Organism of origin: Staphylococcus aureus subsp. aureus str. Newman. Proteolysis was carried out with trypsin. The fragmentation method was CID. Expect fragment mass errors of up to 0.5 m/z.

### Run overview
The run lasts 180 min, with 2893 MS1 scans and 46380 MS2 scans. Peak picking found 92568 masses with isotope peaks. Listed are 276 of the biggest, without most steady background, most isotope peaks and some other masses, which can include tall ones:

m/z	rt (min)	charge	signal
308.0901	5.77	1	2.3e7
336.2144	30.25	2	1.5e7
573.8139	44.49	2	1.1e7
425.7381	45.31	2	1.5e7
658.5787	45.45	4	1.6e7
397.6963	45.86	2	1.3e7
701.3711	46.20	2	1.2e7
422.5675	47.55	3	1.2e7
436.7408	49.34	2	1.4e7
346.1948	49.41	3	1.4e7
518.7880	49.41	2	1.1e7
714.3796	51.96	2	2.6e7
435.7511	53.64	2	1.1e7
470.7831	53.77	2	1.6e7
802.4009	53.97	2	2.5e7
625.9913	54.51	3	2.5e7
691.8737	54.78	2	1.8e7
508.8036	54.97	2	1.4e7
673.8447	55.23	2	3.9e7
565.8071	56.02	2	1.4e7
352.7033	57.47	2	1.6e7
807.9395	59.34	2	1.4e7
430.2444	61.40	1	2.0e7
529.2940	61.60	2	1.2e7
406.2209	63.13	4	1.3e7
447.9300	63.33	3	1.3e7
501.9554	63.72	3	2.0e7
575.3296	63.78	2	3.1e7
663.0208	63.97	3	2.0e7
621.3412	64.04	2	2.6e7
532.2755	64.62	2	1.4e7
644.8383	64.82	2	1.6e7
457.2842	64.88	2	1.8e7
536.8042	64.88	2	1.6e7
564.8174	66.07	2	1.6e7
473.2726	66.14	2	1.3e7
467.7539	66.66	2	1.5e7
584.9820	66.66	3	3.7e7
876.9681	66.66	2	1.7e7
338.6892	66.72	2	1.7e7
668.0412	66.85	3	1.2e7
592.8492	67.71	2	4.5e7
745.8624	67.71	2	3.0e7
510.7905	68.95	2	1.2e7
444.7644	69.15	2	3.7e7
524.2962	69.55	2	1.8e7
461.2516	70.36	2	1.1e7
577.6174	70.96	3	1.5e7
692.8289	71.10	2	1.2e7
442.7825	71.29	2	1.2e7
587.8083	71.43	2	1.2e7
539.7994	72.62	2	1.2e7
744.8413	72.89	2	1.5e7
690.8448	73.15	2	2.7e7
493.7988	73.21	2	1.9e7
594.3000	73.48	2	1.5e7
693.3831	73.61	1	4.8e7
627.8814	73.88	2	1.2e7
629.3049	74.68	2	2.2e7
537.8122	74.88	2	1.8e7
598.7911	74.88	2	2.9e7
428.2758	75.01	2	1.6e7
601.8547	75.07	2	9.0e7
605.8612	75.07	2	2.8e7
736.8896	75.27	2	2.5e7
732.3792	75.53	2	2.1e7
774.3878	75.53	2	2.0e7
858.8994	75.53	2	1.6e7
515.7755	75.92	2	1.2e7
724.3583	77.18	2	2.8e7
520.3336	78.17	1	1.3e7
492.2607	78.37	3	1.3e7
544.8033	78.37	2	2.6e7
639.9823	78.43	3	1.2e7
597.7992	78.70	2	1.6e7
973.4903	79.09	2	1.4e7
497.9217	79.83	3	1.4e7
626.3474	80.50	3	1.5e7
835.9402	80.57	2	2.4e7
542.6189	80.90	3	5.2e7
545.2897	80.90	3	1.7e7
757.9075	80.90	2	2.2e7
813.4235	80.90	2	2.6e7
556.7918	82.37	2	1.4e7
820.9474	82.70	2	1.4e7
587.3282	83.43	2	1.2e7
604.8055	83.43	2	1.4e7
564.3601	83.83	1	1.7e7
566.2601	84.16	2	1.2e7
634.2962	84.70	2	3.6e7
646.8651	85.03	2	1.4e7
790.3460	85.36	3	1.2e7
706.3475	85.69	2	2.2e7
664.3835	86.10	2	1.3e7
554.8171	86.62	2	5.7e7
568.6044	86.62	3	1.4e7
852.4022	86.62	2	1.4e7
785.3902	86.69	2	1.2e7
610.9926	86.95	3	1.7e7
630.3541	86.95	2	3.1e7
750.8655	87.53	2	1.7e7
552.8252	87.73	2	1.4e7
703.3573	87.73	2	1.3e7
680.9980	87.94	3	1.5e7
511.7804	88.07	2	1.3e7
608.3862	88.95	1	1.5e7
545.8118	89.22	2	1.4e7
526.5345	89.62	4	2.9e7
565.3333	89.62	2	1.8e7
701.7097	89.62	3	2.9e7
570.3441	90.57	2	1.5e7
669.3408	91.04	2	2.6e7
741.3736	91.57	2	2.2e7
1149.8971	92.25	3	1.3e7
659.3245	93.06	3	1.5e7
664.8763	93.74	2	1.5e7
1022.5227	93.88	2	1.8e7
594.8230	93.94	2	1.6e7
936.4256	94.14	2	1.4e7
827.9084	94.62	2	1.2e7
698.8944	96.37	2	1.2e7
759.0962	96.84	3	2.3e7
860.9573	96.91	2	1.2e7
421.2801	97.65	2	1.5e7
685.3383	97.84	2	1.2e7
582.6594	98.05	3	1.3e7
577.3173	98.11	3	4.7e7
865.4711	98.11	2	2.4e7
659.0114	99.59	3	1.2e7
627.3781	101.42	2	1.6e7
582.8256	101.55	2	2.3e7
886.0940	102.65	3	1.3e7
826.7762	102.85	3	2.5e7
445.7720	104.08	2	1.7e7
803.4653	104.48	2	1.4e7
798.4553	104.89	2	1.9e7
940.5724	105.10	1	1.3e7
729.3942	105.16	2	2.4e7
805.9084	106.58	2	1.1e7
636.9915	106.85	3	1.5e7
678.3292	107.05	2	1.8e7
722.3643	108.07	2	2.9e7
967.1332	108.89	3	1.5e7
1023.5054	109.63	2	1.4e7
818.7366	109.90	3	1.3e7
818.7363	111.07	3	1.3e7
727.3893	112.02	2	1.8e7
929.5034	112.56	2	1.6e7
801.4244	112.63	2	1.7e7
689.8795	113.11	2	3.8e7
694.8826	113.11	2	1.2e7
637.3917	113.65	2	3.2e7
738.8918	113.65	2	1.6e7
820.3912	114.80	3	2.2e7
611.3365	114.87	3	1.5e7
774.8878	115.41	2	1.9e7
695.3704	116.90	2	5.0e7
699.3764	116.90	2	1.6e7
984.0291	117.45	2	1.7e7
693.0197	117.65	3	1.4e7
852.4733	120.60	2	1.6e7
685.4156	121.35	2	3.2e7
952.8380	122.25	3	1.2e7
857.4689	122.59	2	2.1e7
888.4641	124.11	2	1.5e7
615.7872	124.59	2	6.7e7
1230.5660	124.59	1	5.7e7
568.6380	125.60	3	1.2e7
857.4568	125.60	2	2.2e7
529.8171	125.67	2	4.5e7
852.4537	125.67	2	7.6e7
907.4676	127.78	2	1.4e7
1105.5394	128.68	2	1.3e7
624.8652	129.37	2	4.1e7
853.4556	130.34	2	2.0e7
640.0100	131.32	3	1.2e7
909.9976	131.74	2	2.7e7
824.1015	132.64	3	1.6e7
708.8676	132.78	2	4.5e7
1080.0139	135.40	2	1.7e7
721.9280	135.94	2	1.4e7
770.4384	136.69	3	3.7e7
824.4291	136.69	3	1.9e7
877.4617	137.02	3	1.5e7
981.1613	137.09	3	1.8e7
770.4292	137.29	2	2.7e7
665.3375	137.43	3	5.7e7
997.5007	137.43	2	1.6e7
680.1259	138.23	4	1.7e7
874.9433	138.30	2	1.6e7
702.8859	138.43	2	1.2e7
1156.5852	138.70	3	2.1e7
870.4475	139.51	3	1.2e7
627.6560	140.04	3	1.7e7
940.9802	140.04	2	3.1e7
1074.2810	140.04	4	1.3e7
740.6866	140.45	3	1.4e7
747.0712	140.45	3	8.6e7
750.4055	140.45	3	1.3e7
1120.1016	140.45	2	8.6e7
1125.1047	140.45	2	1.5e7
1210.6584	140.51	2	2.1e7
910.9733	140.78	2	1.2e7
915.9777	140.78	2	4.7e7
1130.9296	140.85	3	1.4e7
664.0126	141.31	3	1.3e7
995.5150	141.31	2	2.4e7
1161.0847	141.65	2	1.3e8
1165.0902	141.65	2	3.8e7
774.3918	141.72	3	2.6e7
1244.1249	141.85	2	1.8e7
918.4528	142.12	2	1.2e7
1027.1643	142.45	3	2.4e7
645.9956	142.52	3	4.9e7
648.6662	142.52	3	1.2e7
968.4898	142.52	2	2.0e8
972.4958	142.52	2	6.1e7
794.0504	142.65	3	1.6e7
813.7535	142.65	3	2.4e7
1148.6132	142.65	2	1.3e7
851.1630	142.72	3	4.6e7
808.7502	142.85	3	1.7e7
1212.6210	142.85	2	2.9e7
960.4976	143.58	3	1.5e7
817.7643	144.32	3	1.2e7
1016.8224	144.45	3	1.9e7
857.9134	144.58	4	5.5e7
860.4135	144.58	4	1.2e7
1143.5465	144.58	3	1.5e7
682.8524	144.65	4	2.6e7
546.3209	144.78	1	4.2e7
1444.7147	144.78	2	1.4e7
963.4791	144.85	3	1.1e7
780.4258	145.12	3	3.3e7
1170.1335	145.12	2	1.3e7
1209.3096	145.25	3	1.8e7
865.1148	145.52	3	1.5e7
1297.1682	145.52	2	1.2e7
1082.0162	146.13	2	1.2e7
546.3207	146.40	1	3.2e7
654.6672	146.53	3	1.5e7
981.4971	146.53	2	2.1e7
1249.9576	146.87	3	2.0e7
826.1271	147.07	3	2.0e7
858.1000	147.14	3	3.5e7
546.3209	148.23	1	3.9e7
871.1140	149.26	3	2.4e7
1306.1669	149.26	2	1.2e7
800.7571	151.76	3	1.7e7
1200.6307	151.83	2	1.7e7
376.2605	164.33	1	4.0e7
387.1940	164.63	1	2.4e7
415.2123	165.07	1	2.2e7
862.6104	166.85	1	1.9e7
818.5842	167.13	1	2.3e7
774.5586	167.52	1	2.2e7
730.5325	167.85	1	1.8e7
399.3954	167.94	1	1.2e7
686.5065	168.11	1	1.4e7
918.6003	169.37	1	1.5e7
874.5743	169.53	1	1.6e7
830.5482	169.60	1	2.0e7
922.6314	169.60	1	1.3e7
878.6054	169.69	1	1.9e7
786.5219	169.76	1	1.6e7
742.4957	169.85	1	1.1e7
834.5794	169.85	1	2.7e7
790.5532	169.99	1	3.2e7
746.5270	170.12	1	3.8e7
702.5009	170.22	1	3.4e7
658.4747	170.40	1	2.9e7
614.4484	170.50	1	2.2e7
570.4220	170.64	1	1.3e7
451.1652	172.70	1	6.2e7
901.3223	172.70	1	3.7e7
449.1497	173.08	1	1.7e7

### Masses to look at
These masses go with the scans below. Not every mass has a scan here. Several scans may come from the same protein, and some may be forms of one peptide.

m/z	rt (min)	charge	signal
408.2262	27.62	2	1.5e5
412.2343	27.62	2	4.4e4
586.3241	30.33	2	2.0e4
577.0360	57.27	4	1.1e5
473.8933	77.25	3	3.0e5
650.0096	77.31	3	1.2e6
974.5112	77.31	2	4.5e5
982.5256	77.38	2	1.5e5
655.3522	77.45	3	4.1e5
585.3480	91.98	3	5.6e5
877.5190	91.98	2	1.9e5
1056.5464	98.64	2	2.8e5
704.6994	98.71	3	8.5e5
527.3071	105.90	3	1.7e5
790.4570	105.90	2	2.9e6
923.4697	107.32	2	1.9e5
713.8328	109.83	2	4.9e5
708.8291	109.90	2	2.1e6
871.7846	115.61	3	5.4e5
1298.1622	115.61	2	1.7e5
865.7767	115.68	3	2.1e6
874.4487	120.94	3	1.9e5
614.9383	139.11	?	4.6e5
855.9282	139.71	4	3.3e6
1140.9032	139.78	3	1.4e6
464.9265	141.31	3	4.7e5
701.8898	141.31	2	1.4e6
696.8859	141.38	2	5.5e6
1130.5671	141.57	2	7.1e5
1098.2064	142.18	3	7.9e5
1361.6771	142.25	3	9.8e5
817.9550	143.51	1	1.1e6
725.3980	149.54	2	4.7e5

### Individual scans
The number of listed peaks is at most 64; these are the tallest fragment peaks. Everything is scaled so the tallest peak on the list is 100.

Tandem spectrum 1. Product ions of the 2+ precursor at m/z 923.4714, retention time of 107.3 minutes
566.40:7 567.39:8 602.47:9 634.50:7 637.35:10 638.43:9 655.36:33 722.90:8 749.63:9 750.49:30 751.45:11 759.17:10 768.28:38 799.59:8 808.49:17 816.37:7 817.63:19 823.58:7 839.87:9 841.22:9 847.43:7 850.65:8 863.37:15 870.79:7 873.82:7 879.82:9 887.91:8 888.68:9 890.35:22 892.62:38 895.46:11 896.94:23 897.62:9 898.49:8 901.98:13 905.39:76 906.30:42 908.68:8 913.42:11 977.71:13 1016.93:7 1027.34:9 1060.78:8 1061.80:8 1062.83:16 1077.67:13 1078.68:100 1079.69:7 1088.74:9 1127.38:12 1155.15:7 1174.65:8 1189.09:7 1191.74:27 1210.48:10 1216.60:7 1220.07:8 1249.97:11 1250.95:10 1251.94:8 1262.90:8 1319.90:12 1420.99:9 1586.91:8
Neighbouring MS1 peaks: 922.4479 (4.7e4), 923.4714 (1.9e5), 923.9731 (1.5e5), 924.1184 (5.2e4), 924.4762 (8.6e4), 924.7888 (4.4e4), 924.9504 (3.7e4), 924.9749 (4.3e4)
Proposed peptides:
#1 (+26)-DAVNTGAIFNNTNEVLK | 0.45
#2 something else | 0.55
Assigned peaks: y5 = 602.47, y7 = 817.63, y9 = 1078.68, y10 = 1191.74, y11 = 1262.90, y12 = 1319.90, y13 = 1420.99, b7 = 655.36, b15 = 1586.91, y7-H2O = 799.59, y9-H2O = 1060.78, y10-NH3 = 1174.65, b6-H2O = 566.40, b6-NH3 = 567.39, b7-H2O = 637.35, b8-H2O = 750.49, b9-H2O = 897.62, a12 = 1216.60, y14^2 or b8 = 768.28, y9 M+1 = 1079.69

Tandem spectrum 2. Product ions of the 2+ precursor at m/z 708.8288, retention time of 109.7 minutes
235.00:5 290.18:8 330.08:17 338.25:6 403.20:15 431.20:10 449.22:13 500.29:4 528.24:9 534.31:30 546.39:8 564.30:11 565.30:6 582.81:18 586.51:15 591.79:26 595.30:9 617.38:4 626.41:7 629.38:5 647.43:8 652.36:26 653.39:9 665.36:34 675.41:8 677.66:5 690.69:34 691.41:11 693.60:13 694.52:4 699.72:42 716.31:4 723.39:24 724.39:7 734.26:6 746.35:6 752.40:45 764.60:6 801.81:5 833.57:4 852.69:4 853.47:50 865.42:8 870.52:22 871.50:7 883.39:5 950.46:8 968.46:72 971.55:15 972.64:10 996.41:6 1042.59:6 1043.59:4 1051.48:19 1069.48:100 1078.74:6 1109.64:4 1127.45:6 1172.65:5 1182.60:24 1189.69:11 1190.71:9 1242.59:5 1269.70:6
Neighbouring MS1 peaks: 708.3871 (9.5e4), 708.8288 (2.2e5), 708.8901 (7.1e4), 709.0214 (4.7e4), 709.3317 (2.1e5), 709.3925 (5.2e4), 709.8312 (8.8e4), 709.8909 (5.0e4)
Proposed peptides:
#1 FSITDTSMMLDR | 0.99
Assigned peaks: y2 = 290.18, y3 = 403.20, y4 = 534.31, y6 = 752.40, y7 = 853.47, y8 = 968.46, y9 = 1069.48, y10 = 1182.60, y10^2 = 591.79, y11 = 1269.70, b2 = 235.00, b4 = 449.22, b5 = 564.30, b8 = 883.39, b10 = 1127.45, b11 = 1242.59, y8-H2O = 950.46, y9-H2O = 1051.48, y10-H2O^2 = 582.81, y11-H2O^2 = 626.41, b3-H2O = 330.08, b4-H2O = 431.20, b5-H2O = 546.39, b8-H2O = 865.42, b9-H2O = 996.41, b10-H2O = 1109.64, b6-H2O or y5-H2O = 647.43, y5 or b6 = 665.36, prec-H2O^2 = 699.72

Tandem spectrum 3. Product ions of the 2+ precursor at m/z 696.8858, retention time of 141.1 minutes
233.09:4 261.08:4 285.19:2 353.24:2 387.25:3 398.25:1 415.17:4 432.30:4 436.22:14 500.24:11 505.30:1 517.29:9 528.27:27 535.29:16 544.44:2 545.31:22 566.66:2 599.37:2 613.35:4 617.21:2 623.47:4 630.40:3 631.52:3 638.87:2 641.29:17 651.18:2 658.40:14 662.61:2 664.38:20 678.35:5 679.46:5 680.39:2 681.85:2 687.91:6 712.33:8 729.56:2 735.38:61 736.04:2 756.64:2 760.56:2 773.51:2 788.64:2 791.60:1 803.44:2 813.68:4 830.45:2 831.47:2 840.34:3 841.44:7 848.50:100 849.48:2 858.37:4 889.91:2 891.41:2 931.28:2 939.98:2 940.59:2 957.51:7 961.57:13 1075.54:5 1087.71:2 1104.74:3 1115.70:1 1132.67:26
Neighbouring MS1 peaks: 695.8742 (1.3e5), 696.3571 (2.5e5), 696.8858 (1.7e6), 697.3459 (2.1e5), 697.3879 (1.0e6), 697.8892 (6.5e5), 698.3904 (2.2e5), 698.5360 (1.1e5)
Proposed peptides:
#1 FLGNIIAEVFNR | 0.99
Assigned peaks: y3 = 436.22, y4 = 535.29, y5 = 664.38, y6 = 735.38, y7 = 848.50, y8 = 961.57, y9 = 1075.54, y10 = 1132.67, y11^2 = 623.47, b2 = 261.08, b4 = 432.30, b5 = 545.31, b6 = 658.40, b8 = 858.37, b9 = 957.51, b10 = 1104.74, b4-NH3 = 415.17, b5-NH3 = 528.27, b6-NH3 = 641.29, b7-NH3 = 712.33, b8-NH3 = 841.44, b9-NH3 = 940.59, a2 = 233.09, a6 = 630.40, a5 or y4-H2O = 517.29, prec-H2O^2 = 687.91, y7 M+1 = 849.48

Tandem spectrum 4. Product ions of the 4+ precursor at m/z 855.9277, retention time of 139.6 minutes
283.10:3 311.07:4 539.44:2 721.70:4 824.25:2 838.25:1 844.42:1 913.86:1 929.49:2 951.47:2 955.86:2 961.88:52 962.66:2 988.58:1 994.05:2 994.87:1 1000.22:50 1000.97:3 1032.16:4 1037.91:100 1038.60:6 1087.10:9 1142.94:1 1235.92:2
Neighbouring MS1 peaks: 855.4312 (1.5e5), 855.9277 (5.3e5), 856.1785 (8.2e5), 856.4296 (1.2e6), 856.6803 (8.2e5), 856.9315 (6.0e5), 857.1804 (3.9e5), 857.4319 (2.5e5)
Proposed peptides:
#1 YFIDPTTLGEGGLKEYFENEELIEPFNKK | 0.90
Assigned peaks: y8 = 988.58, y21^2 = 1235.92, y25^3 = 961.88, y26^3 = 1000.22, y27^3 = 1037.91, b2 = 311.07, b8 = 951.47, a2 = 283.10

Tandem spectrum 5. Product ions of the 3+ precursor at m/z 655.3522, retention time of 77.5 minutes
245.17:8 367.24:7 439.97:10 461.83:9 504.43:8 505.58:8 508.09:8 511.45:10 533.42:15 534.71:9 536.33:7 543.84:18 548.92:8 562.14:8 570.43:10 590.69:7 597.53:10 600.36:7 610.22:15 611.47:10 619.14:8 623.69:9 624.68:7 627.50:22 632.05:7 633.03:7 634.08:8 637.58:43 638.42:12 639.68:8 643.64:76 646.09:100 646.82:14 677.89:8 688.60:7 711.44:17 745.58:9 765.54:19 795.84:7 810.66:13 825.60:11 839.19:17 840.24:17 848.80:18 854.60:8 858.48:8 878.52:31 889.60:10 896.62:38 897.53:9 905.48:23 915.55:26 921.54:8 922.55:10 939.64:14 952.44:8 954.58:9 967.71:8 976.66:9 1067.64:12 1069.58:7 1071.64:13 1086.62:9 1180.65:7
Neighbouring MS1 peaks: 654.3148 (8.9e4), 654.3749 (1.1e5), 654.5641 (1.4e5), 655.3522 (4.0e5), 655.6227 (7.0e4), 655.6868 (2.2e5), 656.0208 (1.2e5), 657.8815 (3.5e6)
Proposed peptides:
#1 K(+8)DAVNTGAIFNNTNEVLK(+8) | 0.99
Assigned peaks: y3 = 367.24, y6 = 711.44, y7 = 825.60, y8 = 939.64, y9 = 1086.62, y9^2 = 543.84, y10^2 = 600.36, b5 = 536.33, b6 = 637.58, b8 = 765.54, b9 = 878.52, b9^2 = 439.97, b11^2 = 570.43, b13^2 = 677.89, y8-H2O = 921.54, y8-NH3 = 922.55, y9-NH3 = 1069.58, b10-H2O^2 = 504.43, b16-H2O^2 = 840.24, b17-H2O^2 = 896.62, b17^2 or y17-H2O^2 = 905.48, b6 M+1 = 638.42

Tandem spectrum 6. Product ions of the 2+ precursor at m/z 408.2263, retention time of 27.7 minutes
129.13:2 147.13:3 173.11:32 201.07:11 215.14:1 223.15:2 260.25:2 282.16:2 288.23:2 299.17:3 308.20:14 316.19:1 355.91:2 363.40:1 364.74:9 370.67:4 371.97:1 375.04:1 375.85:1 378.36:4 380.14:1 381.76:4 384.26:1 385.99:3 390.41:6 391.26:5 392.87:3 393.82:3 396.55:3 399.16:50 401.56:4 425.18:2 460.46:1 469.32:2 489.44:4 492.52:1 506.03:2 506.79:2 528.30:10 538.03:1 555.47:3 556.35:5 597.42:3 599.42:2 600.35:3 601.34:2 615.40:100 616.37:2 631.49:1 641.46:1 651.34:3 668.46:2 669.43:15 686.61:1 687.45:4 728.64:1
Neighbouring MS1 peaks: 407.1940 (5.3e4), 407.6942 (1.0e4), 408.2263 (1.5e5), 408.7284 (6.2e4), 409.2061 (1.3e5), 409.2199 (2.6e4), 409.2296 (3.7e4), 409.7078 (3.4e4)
Proposed peptides:
#1 SLSHMLK | 0.99
Assigned peaks: y1 = 147.13, y4 = 528.30, y5 = 615.40, y5^2 = 308.20, y6^2 = 364.74, b2 = 201.07, b5 = 556.35, b6 = 669.43, y1-H2O = 129.13, y5-H2O = 597.42, b6-H2O = 651.34, a2 = 173.11, prec-H2O^2 = 399.16, y5 M+1 = 616.37

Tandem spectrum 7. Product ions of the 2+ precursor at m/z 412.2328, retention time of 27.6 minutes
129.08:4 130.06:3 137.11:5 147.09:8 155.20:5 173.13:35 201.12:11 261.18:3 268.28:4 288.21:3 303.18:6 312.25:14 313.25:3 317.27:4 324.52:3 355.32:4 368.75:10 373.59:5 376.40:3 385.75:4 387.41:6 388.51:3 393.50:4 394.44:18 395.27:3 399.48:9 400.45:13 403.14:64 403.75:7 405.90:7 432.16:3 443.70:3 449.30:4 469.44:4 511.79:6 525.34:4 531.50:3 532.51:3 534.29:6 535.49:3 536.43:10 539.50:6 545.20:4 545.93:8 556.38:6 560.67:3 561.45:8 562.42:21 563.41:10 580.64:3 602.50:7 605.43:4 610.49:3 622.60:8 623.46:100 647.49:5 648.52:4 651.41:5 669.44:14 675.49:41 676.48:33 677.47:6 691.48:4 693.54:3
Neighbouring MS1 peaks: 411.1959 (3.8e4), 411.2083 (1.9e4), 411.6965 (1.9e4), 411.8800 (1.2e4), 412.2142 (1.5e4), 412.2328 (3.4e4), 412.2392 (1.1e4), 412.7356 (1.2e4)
Against scan 6, the neutral mass is about 8.01 Da heavier. Shared peaks include that scan's b2, b5 and b6. Moved by the same mass, divided by the ion's charge: scan 6's y1 to 155.20, y4 to 536.43, y5 to 623.46, y5^2 to 312.25, y6^2 to 368.75.
Proposed peptides:
#1 SLSHMLK(+8) | 0.99
Assigned peaks: y1 = 155.20, y2 = 268.28, y3 = 399.48, y4 = 536.43, y5 = 623.46, y5^2 = 312.25, y6^2 = 368.75, b2 = 201.12, b3 = 288.21, b5 = 556.38, b6 = 669.44, y5-H2O = 605.43, b6-H2O = 651.41, a2 = 173.13, prec-H2O^2 = 403.14

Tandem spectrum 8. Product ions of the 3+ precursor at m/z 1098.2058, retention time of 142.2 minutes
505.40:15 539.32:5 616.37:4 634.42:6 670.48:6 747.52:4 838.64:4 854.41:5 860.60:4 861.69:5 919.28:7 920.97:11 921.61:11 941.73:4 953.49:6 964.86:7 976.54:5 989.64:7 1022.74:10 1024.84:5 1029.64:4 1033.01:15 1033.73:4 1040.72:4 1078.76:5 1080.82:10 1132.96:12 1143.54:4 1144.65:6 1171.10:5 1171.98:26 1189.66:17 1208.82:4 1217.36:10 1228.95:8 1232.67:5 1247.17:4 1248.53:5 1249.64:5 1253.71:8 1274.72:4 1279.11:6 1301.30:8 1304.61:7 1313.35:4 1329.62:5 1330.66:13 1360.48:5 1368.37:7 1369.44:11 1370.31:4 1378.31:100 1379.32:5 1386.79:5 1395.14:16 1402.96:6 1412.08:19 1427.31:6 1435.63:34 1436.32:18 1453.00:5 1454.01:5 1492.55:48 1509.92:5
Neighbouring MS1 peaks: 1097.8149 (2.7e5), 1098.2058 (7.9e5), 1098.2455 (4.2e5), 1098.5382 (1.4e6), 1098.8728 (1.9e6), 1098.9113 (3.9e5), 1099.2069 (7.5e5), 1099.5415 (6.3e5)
Proposed peptides:
#1 YFIDPTTLGEGGLKEYFENEELIEPFNK | 0.99
Assigned peaks: y4 = 505.40, y5 = 634.42, y6 = 747.52, y7 = 860.60, y8 = 989.64, y10 = 1232.67, y18^2 = 1078.76, y20^2 = 1171.98, y25^2 = 1435.63, b4 = 539.32, b7 = 838.64, b21^2 = 1217.36, b24^2 = 1395.14, y5-H2O = 616.37

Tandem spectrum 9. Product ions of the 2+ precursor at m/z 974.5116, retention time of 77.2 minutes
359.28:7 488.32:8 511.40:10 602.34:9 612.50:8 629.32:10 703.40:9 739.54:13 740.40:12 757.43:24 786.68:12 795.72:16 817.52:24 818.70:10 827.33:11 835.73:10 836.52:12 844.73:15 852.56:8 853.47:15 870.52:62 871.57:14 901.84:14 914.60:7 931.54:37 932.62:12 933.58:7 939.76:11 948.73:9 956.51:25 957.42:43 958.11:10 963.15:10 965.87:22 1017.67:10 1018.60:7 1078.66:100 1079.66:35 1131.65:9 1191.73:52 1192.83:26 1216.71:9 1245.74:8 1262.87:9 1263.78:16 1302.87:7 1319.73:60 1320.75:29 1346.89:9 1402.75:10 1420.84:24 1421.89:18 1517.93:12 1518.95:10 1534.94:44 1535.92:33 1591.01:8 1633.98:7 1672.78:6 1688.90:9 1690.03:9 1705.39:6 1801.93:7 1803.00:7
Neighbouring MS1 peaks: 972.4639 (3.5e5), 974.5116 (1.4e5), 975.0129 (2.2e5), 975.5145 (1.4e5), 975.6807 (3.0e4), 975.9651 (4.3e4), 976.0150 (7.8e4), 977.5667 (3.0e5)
Proposed peptides:
#1 KDAVNTGAIFNNTNEVLK | 0.99
Assigned peaks: y3 = 359.28, y4 = 488.32, y5 = 602.34, y6 = 703.40, y7 = 817.52, y8 = 931.54, y9 = 1078.66, y10 = 1191.73, y11 = 1262.87, y12 = 1319.73, y13 = 1420.84, y14 = 1534.94, y15 = 1633.98, b6 = 629.32, b8 = 757.43, b9 = 870.52, b10 = 1017.67, b11 = 1131.65, b13 = 1346.89, b16 = 1688.90, y8-NH3 = 914.60, y12-NH3 = 1302.87, y13-H2O = 1402.75, y14-NH3 = 1517.93, b5-NH3 = 511.40, b6-NH3 = 612.50, b8-H2O = 739.54, b9-H2O = 852.56, b9-NH3 = 853.47, prec-H2O^2 = 965.87, y7 M+1 = 818.70, b9 M+1 = 871.57, y8 M+1 = 932.62, b10 M+1 = 1018.60, y9 M+1 = 1079.66, y10 M+1 = 1192.83, y12 M+1 = 1320.75, y13 M+1 = 1421.89, y14-NH3 M+1 = 1518.95, y14 M+1 = 1535.92, b16 M+1 = 1690.03

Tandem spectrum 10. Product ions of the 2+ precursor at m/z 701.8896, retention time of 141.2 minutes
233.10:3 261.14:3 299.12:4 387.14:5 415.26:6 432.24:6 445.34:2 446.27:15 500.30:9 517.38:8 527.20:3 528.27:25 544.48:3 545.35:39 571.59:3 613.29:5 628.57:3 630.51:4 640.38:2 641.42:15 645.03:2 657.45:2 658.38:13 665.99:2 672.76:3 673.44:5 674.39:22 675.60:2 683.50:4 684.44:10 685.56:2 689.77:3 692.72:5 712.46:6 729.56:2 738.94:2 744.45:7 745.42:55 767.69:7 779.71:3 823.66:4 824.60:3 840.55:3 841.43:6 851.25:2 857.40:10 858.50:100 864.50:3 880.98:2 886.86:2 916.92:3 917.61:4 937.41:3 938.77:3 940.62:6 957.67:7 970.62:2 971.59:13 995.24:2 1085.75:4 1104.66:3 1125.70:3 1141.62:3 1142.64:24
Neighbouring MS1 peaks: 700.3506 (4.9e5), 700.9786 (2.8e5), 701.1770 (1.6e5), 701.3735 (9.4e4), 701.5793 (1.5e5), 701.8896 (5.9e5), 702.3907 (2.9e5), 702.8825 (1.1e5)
Against scan 3, this peptide measures about 10.01 Da heavier. Recurring here: that scan's b2, b4, b6, b9 and b10. Moved by the same mass: that scan's y3 to 446.27, y5 to 674.39, y6 to 745.42, y7 to 858.50, y8 to 971.59.
Proposed peptides:
#1 FLGNIIAEVFNR(+10) | 0.99
Assigned peaks: y2 = 299.12, y3 = 446.27, y5 = 674.39, y6 = 745.42, y7 = 858.50, y8 = 971.59, y9 = 1085.75, y10 = 1142.64, b2 = 261.14, b4 = 432.24, b6 = 658.38, b7 = 729.56, b9 = 957.67, b10 = 1104.66, y5-NH3 = 657.45, y10-NH3 = 1125.70, b4-NH3 = 415.26, b6-H2O = 640.38, b6-NH3 = 641.42, b7-NH3 = 712.46, b9-NH3 = 940.62, a2 = 233.10, a5 = 517.38, b5-NH3 or y4-NH3 = 528.27, y4 or b5 = 545.35

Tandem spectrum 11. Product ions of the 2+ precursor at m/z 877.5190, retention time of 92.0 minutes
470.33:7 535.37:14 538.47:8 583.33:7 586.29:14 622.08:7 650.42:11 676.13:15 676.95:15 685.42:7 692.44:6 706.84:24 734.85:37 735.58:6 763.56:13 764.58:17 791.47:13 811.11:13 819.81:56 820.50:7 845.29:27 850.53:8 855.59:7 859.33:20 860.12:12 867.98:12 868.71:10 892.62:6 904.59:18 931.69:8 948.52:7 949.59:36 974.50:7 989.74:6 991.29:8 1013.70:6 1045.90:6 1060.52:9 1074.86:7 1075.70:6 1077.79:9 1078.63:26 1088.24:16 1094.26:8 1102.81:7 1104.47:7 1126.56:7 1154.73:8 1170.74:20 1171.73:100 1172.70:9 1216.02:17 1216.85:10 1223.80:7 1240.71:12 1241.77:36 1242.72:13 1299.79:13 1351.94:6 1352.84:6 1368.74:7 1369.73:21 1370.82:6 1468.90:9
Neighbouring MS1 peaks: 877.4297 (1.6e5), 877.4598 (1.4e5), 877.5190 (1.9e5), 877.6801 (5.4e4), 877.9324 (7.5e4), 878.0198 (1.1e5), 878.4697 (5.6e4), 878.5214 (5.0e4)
Proposed peptides:
#1 LLDLGAPGIIVQNEK(+8)R(+10) | 0.99
Assigned peaks: y5 = 692.44, y6 = 791.47, y7 = 904.59, y10 = 1171.73, y10^2 = 586.29, y11 = 1242.72, y11^2 = 622.08, y12 = 1299.79, y12^2 = 650.42, y14^2 = 764.58, b6 = 583.33, b9 = 850.53, y10-NH3 = 1154.73, prec-H2O^2 = 868.71

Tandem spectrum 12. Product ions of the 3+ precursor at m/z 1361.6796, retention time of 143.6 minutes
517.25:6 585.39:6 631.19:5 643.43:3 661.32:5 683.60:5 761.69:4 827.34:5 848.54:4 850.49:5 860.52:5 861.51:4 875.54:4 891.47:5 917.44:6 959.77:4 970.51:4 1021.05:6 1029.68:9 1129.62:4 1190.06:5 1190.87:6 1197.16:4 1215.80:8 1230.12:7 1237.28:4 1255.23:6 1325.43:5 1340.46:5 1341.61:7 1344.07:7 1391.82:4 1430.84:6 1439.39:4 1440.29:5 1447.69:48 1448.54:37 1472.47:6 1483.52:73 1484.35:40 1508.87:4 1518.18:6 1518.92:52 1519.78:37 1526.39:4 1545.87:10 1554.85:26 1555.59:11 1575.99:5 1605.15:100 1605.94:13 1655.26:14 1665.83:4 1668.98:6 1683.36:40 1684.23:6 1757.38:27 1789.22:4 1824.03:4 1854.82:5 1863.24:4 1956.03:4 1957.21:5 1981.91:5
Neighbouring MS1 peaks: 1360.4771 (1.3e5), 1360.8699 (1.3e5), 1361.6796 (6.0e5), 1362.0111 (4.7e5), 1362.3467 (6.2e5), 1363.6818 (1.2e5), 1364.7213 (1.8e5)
Proposed peptides:
#1 VDITSQN(deam)HGYAIDIDSLKSTDLEVTHLALNDGTVEGLK | 0.35
#2 VDITSQNHGYAIDIDSLKSTDLEVTHLALNDGTVEGLK picked at isotope +1 | 0.10
#3 VDITSQ(deam)NHGYAIDIDSLKSTDLEVTHLALNDGTVEGLK | 0.10
#4 something else | 0.45
The extra dalton could be deamidation or an isotope peak.
Assigned peaks (best match): y16^2 = 848.54, b19^2 = 1029.68, b19-H2O^2 = 1021.05

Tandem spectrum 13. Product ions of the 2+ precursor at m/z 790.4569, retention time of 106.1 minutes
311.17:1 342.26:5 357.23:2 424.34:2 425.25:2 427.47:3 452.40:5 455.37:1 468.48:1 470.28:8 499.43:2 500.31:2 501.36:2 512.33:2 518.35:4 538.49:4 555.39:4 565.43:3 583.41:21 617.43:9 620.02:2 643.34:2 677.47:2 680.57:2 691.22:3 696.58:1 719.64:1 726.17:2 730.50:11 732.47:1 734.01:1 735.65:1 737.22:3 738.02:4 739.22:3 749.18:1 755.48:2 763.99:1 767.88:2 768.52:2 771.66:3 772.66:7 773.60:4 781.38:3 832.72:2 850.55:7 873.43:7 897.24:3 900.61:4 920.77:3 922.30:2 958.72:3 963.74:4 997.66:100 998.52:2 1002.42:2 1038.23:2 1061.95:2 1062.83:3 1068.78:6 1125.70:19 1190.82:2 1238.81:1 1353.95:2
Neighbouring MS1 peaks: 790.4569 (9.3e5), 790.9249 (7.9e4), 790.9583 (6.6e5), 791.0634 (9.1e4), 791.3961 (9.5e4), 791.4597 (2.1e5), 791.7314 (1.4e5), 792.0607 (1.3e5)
Compared with scan 11, this peptide measures about 174.12 Da lighter. Shared peaks include scan 11's b6 and b9. Moved by the same mass: scan 11's y5 to 518.35 (y4 here), y6 to 617.43 (y5 here), y7 to 730.50 (y6 here), y10 to 997.66 (y9 here), y11 to 1068.78 (y10 here).
Proposed peptides:
#1 LLDLGAPGIIVQNEK | 0.99
Assigned peaks: y4 = 518.35, y5 = 617.43, y6 = 730.50, y8 = 900.61, y9 = 997.66, y10 = 1068.78, y11 = 1125.70, y13 = 1353.95, y13^2 = 677.47, b3 = 342.26, b6 = 583.41, b9 = 850.55, b10 = 963.74, b11 = 1062.83, b12 = 1190.82, b6-H2O = 565.43, b9-H2O = 832.72, a4 = 427.47, a6 = 555.39, y9 M+1 = 998.52

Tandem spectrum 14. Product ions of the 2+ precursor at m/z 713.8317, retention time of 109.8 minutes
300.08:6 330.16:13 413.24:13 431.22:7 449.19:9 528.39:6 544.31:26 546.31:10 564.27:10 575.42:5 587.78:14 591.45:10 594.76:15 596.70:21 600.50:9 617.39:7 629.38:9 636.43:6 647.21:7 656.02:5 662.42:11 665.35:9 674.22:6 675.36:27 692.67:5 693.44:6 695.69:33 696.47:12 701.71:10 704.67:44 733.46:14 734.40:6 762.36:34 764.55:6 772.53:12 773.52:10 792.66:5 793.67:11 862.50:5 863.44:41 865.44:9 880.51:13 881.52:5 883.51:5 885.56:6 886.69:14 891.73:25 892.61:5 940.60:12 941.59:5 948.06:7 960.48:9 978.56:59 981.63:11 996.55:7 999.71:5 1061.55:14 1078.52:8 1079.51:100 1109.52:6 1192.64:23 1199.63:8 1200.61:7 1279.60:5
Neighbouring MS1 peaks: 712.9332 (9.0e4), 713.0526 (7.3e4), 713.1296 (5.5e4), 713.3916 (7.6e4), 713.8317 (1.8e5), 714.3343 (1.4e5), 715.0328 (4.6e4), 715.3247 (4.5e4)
Compared with scan 2, the neutral mass is about 10.01 Da heavier. Recurring here: scan 2's b4, b5 and b8. Moved by the same mass: scan 2's y2 to 300.08, y3 to 413.24, y4 to 544.31, y6 to 762.36, y7 to 863.44.
Proposed peptides:
#1 FSITDTSMMLDR(+10) | 0.99
Assigned peaks: y2 = 300.08, y3 = 413.24, y4 = 544.31, y5 = 675.36, y6 = 762.36, y7 = 863.44, y8 = 978.56, y9 = 1079.51, y10 = 1192.64, y11 = 1279.60, b4 = 449.19, b5 = 564.27, b6 = 665.35, b8 = 883.51, y8-H2O = 960.48, y9-H2O = 1061.55, y10-H2O^2 = 587.78, b3-H2O = 330.16, b4-H2O = 431.22, b5-H2O = 546.31, b8-H2O = 865.44, b9-H2O = 996.55, b10-H2O = 1109.52, prec-H2O^2 = 704.67

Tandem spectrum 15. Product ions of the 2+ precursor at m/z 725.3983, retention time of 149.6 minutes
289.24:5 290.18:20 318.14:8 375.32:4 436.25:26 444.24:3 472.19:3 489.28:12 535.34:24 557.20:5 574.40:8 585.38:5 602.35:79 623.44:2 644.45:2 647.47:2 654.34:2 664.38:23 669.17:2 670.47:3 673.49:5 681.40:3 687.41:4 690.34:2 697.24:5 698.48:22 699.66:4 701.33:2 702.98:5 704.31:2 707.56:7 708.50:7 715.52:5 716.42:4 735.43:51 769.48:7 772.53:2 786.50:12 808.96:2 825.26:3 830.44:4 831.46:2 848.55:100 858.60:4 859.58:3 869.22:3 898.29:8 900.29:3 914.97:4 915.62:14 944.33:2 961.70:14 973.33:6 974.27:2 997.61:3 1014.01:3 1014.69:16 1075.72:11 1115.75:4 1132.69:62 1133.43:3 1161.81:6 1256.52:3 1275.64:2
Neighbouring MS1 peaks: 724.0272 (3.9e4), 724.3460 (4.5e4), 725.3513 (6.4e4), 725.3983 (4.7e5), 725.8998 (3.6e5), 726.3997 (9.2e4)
Relative to scan 3, this peptide measures about 57.02 Da heavier. Shared peaks include that scan's y4, y5, y6, y7, y8, y9, y10 and y11^2. Shifted by that mass: scan 3's b2 to 318.14, b4 to 489.28, b5 to 602.35, b6 to 715.52, b8 to 915.62.
Proposed peptides:
#1 (cam)-FLGNIIAEVFNR | 0.80
#2 something else | 0.20
Assigned peaks: y2 = 289.24, y3 = 436.25, y4 = 535.34, y5 = 664.38, y6 = 735.43, y7 = 848.55, y8 = 961.70, y9 = 1075.72, y10 = 1132.69, y11^2 = 623.44, b2 = 318.14, b3 = 375.32, b4 = 489.28, b5 = 602.35, b6 = 715.52, b7 = 786.50, b8 = 915.62, b9 = 1014.69, b10 = 1161.81, b11 = 1275.64, y5-NH3 = 647.47, y7-H2O = 830.44, b4-NH3 = 472.19, b5-NH3 = 585.38, b6-NH3 = 698.48, b7-NH3 = 769.48, b9-NH3 = 997.61, a2 = 290.18, a5 = 574.40, b6-NH3 M+1 = 699.66

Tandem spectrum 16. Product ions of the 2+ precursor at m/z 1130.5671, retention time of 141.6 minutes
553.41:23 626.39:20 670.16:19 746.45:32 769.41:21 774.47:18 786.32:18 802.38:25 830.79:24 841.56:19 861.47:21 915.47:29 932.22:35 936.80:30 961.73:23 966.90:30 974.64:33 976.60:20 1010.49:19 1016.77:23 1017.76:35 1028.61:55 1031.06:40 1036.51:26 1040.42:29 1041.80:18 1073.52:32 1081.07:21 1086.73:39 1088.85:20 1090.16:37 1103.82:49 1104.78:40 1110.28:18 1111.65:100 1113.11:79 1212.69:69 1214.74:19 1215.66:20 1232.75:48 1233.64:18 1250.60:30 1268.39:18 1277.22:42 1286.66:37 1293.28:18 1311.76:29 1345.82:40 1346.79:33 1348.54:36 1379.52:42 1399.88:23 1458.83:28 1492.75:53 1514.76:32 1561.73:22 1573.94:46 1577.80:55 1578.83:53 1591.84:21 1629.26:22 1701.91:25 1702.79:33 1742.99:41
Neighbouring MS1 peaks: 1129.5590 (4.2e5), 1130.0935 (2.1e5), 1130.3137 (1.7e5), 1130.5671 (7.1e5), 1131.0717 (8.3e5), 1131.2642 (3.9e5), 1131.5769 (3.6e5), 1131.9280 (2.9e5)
Proposed peptides:
#1 MGAEGIKDLLEEIDLDEELK | 0.99
Assigned peaks: y6 = 746.45, y7 = 861.47, y8 = 974.64, y9 = 1103.82, y10 = 1232.75, y11 = 1345.82, y12 = 1458.83, y13 = 1573.94, y14 = 1701.91, b8 = 802.38, b9 = 915.47, b10 = 1028.61, b12 = 1286.66, b13 = 1399.88, b14 = 1514.76, b16 = 1742.99, y10-H2O = 1214.74, y10-NH3 = 1215.66, a8 = 774.47, y16^2 or b17^2 = 936.80, y9 M+1 = 1104.78, y10 M+1 = 1233.64, y11 M+1 = 1346.79

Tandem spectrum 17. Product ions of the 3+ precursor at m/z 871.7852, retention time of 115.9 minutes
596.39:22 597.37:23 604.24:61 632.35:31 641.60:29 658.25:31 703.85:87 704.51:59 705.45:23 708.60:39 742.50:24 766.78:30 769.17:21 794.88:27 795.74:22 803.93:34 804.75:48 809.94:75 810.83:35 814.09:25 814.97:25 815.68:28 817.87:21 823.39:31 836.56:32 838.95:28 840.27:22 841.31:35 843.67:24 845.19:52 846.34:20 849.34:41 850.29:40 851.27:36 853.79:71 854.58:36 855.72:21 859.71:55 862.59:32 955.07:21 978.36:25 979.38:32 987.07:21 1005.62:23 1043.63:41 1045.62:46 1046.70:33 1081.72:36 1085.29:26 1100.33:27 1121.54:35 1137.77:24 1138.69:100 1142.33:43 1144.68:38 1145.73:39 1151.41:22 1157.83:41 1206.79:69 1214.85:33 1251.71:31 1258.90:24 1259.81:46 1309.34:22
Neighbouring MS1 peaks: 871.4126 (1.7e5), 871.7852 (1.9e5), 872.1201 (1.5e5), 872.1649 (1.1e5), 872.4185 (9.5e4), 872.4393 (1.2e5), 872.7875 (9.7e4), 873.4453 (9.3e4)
Proposed peptides:
#1 DGK(+8)PVVTPSQDMVLGNYYLTLER(+10) | 0.99
Assigned peaks: y5 = 641.60, y6 = 804.75, y8 = 1081.72, y9 = 1138.69, y10 = 1251.71, y16^2 = 955.07, y17^2 = 1005.62, b12^2 = 632.35, b18^2 = 987.07, b19^2 = 1043.63, b20-H2O^2 = 1085.29

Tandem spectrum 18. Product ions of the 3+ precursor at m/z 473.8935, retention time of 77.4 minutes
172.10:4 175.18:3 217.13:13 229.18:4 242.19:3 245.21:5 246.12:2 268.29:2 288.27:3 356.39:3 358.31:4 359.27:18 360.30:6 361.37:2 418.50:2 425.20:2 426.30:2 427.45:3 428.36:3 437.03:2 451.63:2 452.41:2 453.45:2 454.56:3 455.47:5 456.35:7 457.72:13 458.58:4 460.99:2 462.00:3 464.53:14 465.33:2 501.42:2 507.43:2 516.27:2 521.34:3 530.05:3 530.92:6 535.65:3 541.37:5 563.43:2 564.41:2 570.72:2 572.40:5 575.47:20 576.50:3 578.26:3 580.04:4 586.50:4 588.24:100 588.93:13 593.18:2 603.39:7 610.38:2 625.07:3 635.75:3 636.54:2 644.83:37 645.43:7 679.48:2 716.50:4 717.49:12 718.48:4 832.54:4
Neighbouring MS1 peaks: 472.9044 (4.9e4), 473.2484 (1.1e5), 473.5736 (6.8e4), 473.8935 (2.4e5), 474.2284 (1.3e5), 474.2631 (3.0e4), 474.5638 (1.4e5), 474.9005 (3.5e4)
Proposed peptides:
#1 MIDVNNFHYMK(+8) | 0.30
#2 something else | 0.70
Assigned peaks: y4 = 586.50, y8^2 = 530.92, y9^2 = 588.24, y10^2 = 644.83, b2 = 245.21, a2 = 217.13

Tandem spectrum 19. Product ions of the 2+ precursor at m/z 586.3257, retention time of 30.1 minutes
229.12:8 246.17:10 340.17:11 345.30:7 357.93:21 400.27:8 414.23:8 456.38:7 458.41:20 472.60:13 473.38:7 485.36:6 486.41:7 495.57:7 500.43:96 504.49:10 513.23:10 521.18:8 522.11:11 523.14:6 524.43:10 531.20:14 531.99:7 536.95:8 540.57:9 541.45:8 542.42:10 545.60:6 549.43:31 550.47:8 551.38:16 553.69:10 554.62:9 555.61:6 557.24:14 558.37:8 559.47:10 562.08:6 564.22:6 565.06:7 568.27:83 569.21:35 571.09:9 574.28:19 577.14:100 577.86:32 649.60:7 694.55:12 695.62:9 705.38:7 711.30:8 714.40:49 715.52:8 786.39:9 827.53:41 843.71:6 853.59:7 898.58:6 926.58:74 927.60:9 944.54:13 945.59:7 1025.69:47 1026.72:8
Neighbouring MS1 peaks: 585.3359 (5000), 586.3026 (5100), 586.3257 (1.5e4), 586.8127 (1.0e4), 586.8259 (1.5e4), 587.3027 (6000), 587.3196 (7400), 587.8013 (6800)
Proposed peptides:
#1 (cam)-DRQQEIVVK | 0.60
#2 D(cam)RQQEIVVK | 0.25
#3 something else | 0.15
Same sequence; the site is what is uncertain.
Assigned peaks (best match): y2 = 246.17, y3 = 345.30, y4 = 458.41, y7 = 843.71, y8^2 = 500.43, b5 = 714.40, b5^2 = 357.93, b6 = 827.53, b7 = 926.58, b8 = 1025.69, a7 = 898.58, prec-H2O^2 = 577.14, b7 M+1 = 927.60, b8 M+1 = 1026.72

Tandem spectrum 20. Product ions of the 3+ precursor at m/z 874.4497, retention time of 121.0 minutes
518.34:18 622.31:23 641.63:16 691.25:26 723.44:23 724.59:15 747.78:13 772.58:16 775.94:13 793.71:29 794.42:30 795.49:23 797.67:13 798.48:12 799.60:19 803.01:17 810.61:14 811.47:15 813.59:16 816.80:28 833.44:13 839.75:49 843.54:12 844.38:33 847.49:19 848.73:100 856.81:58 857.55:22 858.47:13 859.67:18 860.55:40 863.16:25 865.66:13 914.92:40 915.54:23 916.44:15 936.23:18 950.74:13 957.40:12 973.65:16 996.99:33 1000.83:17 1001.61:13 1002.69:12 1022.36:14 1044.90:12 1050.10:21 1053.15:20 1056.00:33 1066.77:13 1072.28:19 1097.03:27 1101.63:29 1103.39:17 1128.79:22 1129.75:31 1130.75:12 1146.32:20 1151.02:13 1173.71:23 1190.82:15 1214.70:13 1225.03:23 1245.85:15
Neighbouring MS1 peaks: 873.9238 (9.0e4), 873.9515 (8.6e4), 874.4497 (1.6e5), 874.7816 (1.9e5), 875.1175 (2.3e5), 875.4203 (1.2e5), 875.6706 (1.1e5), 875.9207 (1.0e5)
Proposed peptides:
#1 (+26)-DGKPVVTPSQDMVLGNYYLTLER | 0.80
#2 something else | 0.20
Assigned peaks: y4 = 518.34, y6 = 794.42, y7 = 957.40, y17^2 = 1000.83, y18^2 = 1050.10, b6 = 622.31, b7 = 723.44, b12^2 = 641.63, b15^2 = 775.94, b17^2 = 914.92, b20^2 = 1103.39

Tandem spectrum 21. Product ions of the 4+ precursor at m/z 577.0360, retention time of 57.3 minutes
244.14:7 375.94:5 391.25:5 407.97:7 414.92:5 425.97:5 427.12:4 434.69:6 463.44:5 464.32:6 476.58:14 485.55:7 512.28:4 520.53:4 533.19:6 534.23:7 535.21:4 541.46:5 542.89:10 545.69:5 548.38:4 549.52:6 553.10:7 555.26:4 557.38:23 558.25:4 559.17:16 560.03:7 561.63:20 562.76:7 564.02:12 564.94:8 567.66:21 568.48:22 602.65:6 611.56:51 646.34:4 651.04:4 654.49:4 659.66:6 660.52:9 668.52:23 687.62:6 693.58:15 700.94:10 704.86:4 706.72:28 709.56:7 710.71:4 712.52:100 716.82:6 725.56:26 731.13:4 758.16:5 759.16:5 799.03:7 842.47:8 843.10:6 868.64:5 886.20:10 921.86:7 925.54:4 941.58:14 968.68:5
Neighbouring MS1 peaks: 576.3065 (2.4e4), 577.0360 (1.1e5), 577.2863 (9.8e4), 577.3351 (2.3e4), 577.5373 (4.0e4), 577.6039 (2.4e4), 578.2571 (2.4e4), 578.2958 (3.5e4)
Proposed peptides:
#1 (cam)-IGVHASSFNNPTFTEEQNKK | 0.55
#2 IGVH(cam)ASSFNNPTFTEEQNKK | 0.15
#3 something else | 0.30
Same sequence; the site is what is uncertain.
Assigned peaks (best match): y5 = 646.34, y10^2 = 611.56, y11^2 = 668.52, y12^2 = 725.56, y13^2 = 799.03, y14^2 = 842.47, y17^3 = 660.52, y18^3 = 693.58, y19^3 = 712.52, b4 = 464.32, b10^2 = 542.89, y15^2 or b16-H2O^2 = 886.20

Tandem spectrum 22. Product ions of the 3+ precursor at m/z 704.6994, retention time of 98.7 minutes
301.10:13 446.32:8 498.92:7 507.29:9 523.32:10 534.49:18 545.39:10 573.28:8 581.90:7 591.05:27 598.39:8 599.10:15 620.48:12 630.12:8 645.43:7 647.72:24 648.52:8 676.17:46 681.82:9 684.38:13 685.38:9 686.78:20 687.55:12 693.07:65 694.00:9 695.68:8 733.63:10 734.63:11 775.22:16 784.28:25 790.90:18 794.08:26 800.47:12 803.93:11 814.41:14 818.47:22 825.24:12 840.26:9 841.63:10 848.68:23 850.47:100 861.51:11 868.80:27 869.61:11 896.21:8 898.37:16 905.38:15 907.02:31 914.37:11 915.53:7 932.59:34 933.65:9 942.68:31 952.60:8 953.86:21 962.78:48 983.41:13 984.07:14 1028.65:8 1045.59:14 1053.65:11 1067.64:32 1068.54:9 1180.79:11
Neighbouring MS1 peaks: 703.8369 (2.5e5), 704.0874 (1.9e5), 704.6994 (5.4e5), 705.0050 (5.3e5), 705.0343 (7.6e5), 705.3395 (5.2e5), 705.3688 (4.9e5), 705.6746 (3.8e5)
Proposed peptides:
#1 STDLEVTHLALNDGTVEGLK | 0.99
Assigned peaks: y4 = 446.32, y5 = 545.39, y8 = 818.47, y9 = 932.59, y10 = 1045.59, y14^2 = 734.63, y16^2 = 848.68, y17^2 = 905.38, y18^2 = 962.78, y19^3 = 676.17, b6 = 645.43, b9^2 = 498.92, b10 = 1067.64, b10^2 = 534.49, b11 = 1180.79, b11^2 = 591.05, b17^2 = 898.37, b19^2 = 983.41, y8-H2O = 800.47, y10-NH3 = 1028.65, b11-H2O^2 = 581.90, y10^2 or y15^3 = 523.32, y15^2 or b15^2 = 784.28, y9 M+1 = 933.65, b10 M+1 = 1068.54

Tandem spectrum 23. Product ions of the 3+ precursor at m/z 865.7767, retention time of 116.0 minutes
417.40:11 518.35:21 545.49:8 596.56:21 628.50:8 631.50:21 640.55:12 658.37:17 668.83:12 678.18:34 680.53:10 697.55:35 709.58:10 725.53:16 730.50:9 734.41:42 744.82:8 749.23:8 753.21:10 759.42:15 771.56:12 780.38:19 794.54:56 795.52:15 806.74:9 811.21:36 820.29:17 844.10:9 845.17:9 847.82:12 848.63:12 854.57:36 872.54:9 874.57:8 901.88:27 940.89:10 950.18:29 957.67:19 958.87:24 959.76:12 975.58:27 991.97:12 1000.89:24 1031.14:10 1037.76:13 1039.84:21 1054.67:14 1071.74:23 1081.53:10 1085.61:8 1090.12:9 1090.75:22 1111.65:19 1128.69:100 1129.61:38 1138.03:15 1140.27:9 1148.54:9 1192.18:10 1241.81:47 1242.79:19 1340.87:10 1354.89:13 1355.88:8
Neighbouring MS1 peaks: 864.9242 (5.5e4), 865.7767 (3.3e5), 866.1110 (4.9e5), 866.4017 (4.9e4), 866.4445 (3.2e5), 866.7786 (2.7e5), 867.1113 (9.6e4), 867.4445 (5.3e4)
Proposed peptides:
#1 DGKPVVTPSQDMVLGNYYLTLER | 0.99
Assigned peaks: y3 = 417.40, y4 = 518.35, y5 = 631.50, y7 = 957.67, y8 = 1071.74, y9 = 1128.69, y10 = 1241.81, y11 = 1340.87, y16^2 = 950.18, y17^2 = 1000.89, y20^2 = 1148.54, b6 = 596.56, b7 = 697.55, b12^2 = 628.50, b13 = 1354.89, b13^2 = 678.18, b14^2 = 734.41, b16^2 = 820.29, b19^2 = 1039.84, b20^2 = 1090.12, y8-NH3 = 1054.67, y9-NH3 = 1111.65, b7-NH3 = 680.53, b14-H2O^2 = 725.53, b16-H2O^2 = 811.21, y6 or b8 = 794.54, y15^2 or b17^2 = 901.88, y9 M+1 = 1129.61, y10 M+1 = 1242.79, b13 M+1 = 1355.88

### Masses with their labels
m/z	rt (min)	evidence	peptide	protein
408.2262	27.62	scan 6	SLSHMLK	rpoC
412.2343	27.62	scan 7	SLSHMLK(+8)	rpoC
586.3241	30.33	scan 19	(cam)-DRQQEIVVK (site uncertain)	rpoC
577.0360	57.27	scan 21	(cam)-IGVHASSFNNPTFTEEQNKK (uncertain)	rpoC, if the peptide is right
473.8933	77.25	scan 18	MIDVNNFHYMK(+8) (only a guess)	rpoC, if the peptide is right
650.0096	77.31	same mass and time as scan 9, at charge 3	KDAVNTGAIFNNTNEVLK	rpoC
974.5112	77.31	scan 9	KDAVNTGAIFNNTNEVLK	rpoC
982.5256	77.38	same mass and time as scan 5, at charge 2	K(+8)DAVNTGAIFNNTNEVLK(+8)	rpoC
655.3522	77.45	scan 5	K(+8)DAVNTGAIFNNTNEVLK(+8)	rpoC
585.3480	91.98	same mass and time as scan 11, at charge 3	LLDLGAPGIIVQNEK(+8)R(+10)	rpoC
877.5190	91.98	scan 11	LLDLGAPGIIVQNEK(+8)R(+10)	rpoC
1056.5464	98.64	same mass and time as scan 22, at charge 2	STDLEVTHLALNDGTVEGLK	carA
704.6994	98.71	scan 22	STDLEVTHLALNDGTVEGLK	carA
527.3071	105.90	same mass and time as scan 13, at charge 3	LLDLGAPGIIVQNEK	rpoC
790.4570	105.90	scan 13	LLDLGAPGIIVQNEK	rpoC
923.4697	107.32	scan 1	(+26)-DAVNTGAIFNNTNEVLK (only a guess)	rpoC, if the peptide is right
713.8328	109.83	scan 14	FSITDTSMMLDR(+10)	rpoC
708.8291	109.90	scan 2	FSITDTSMMLDR	rpoC
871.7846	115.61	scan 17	DGK(+8)PVVTPSQDMVLGNYYLTLER(+10)	rpoC
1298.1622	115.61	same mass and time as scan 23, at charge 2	DGKPVVTPSQDMVLGNYYLTLER	rpoC
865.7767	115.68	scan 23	DGKPVVTPSQDMVLGNYYLTLER	rpoC
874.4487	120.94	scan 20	(+26)-DGKPVVTPSQDMVLGNYYLTLER (uncertain)	rpoC, if the peptide is right
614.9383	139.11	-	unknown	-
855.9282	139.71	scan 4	YFIDPTTLGEGGLKEYFENEELIEPFNKK	rpoC
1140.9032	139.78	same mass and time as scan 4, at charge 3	YFIDPTTLGEGGLKEYFENEELIEPFNKK	rpoC
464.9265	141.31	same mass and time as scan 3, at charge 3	FLGNIIAEVFNR	rpoC
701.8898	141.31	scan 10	FLGNIIAEVFNR(+10)	rpoC
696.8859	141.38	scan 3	FLGNIIAEVFNR	rpoC
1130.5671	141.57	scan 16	MGAEGIKDLLEEIDLDEELK	rpoC
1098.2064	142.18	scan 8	YFIDPTTLGEGGLKEYFENEELIEPFNK	rpoC
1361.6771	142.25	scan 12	VDITSQN(deam)HGYAIDIDSLKSTDLEVTHLALNDGTVEGLK (only a guess)	carA, if the peptide is right
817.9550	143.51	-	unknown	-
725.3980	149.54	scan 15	(cam)-FLGNIIAEVFNR (uncertain)	rpoC, if the peptide is right

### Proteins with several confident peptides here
- Scans 2, 3, 4, 5, 6, 7, 8, 9, 10, 11, 13, 14, 16, 17, 19 and 23: 11 peptides of DNA-directed RNA polymerase subunit beta' (rpoC, P60284). These scans cover residues 170-189, 271-286, 315-321, 484-524, 594-646 and 990-998 of its 1207 residues. Scans 1, 15, 18, 20 and 21 may belong here too.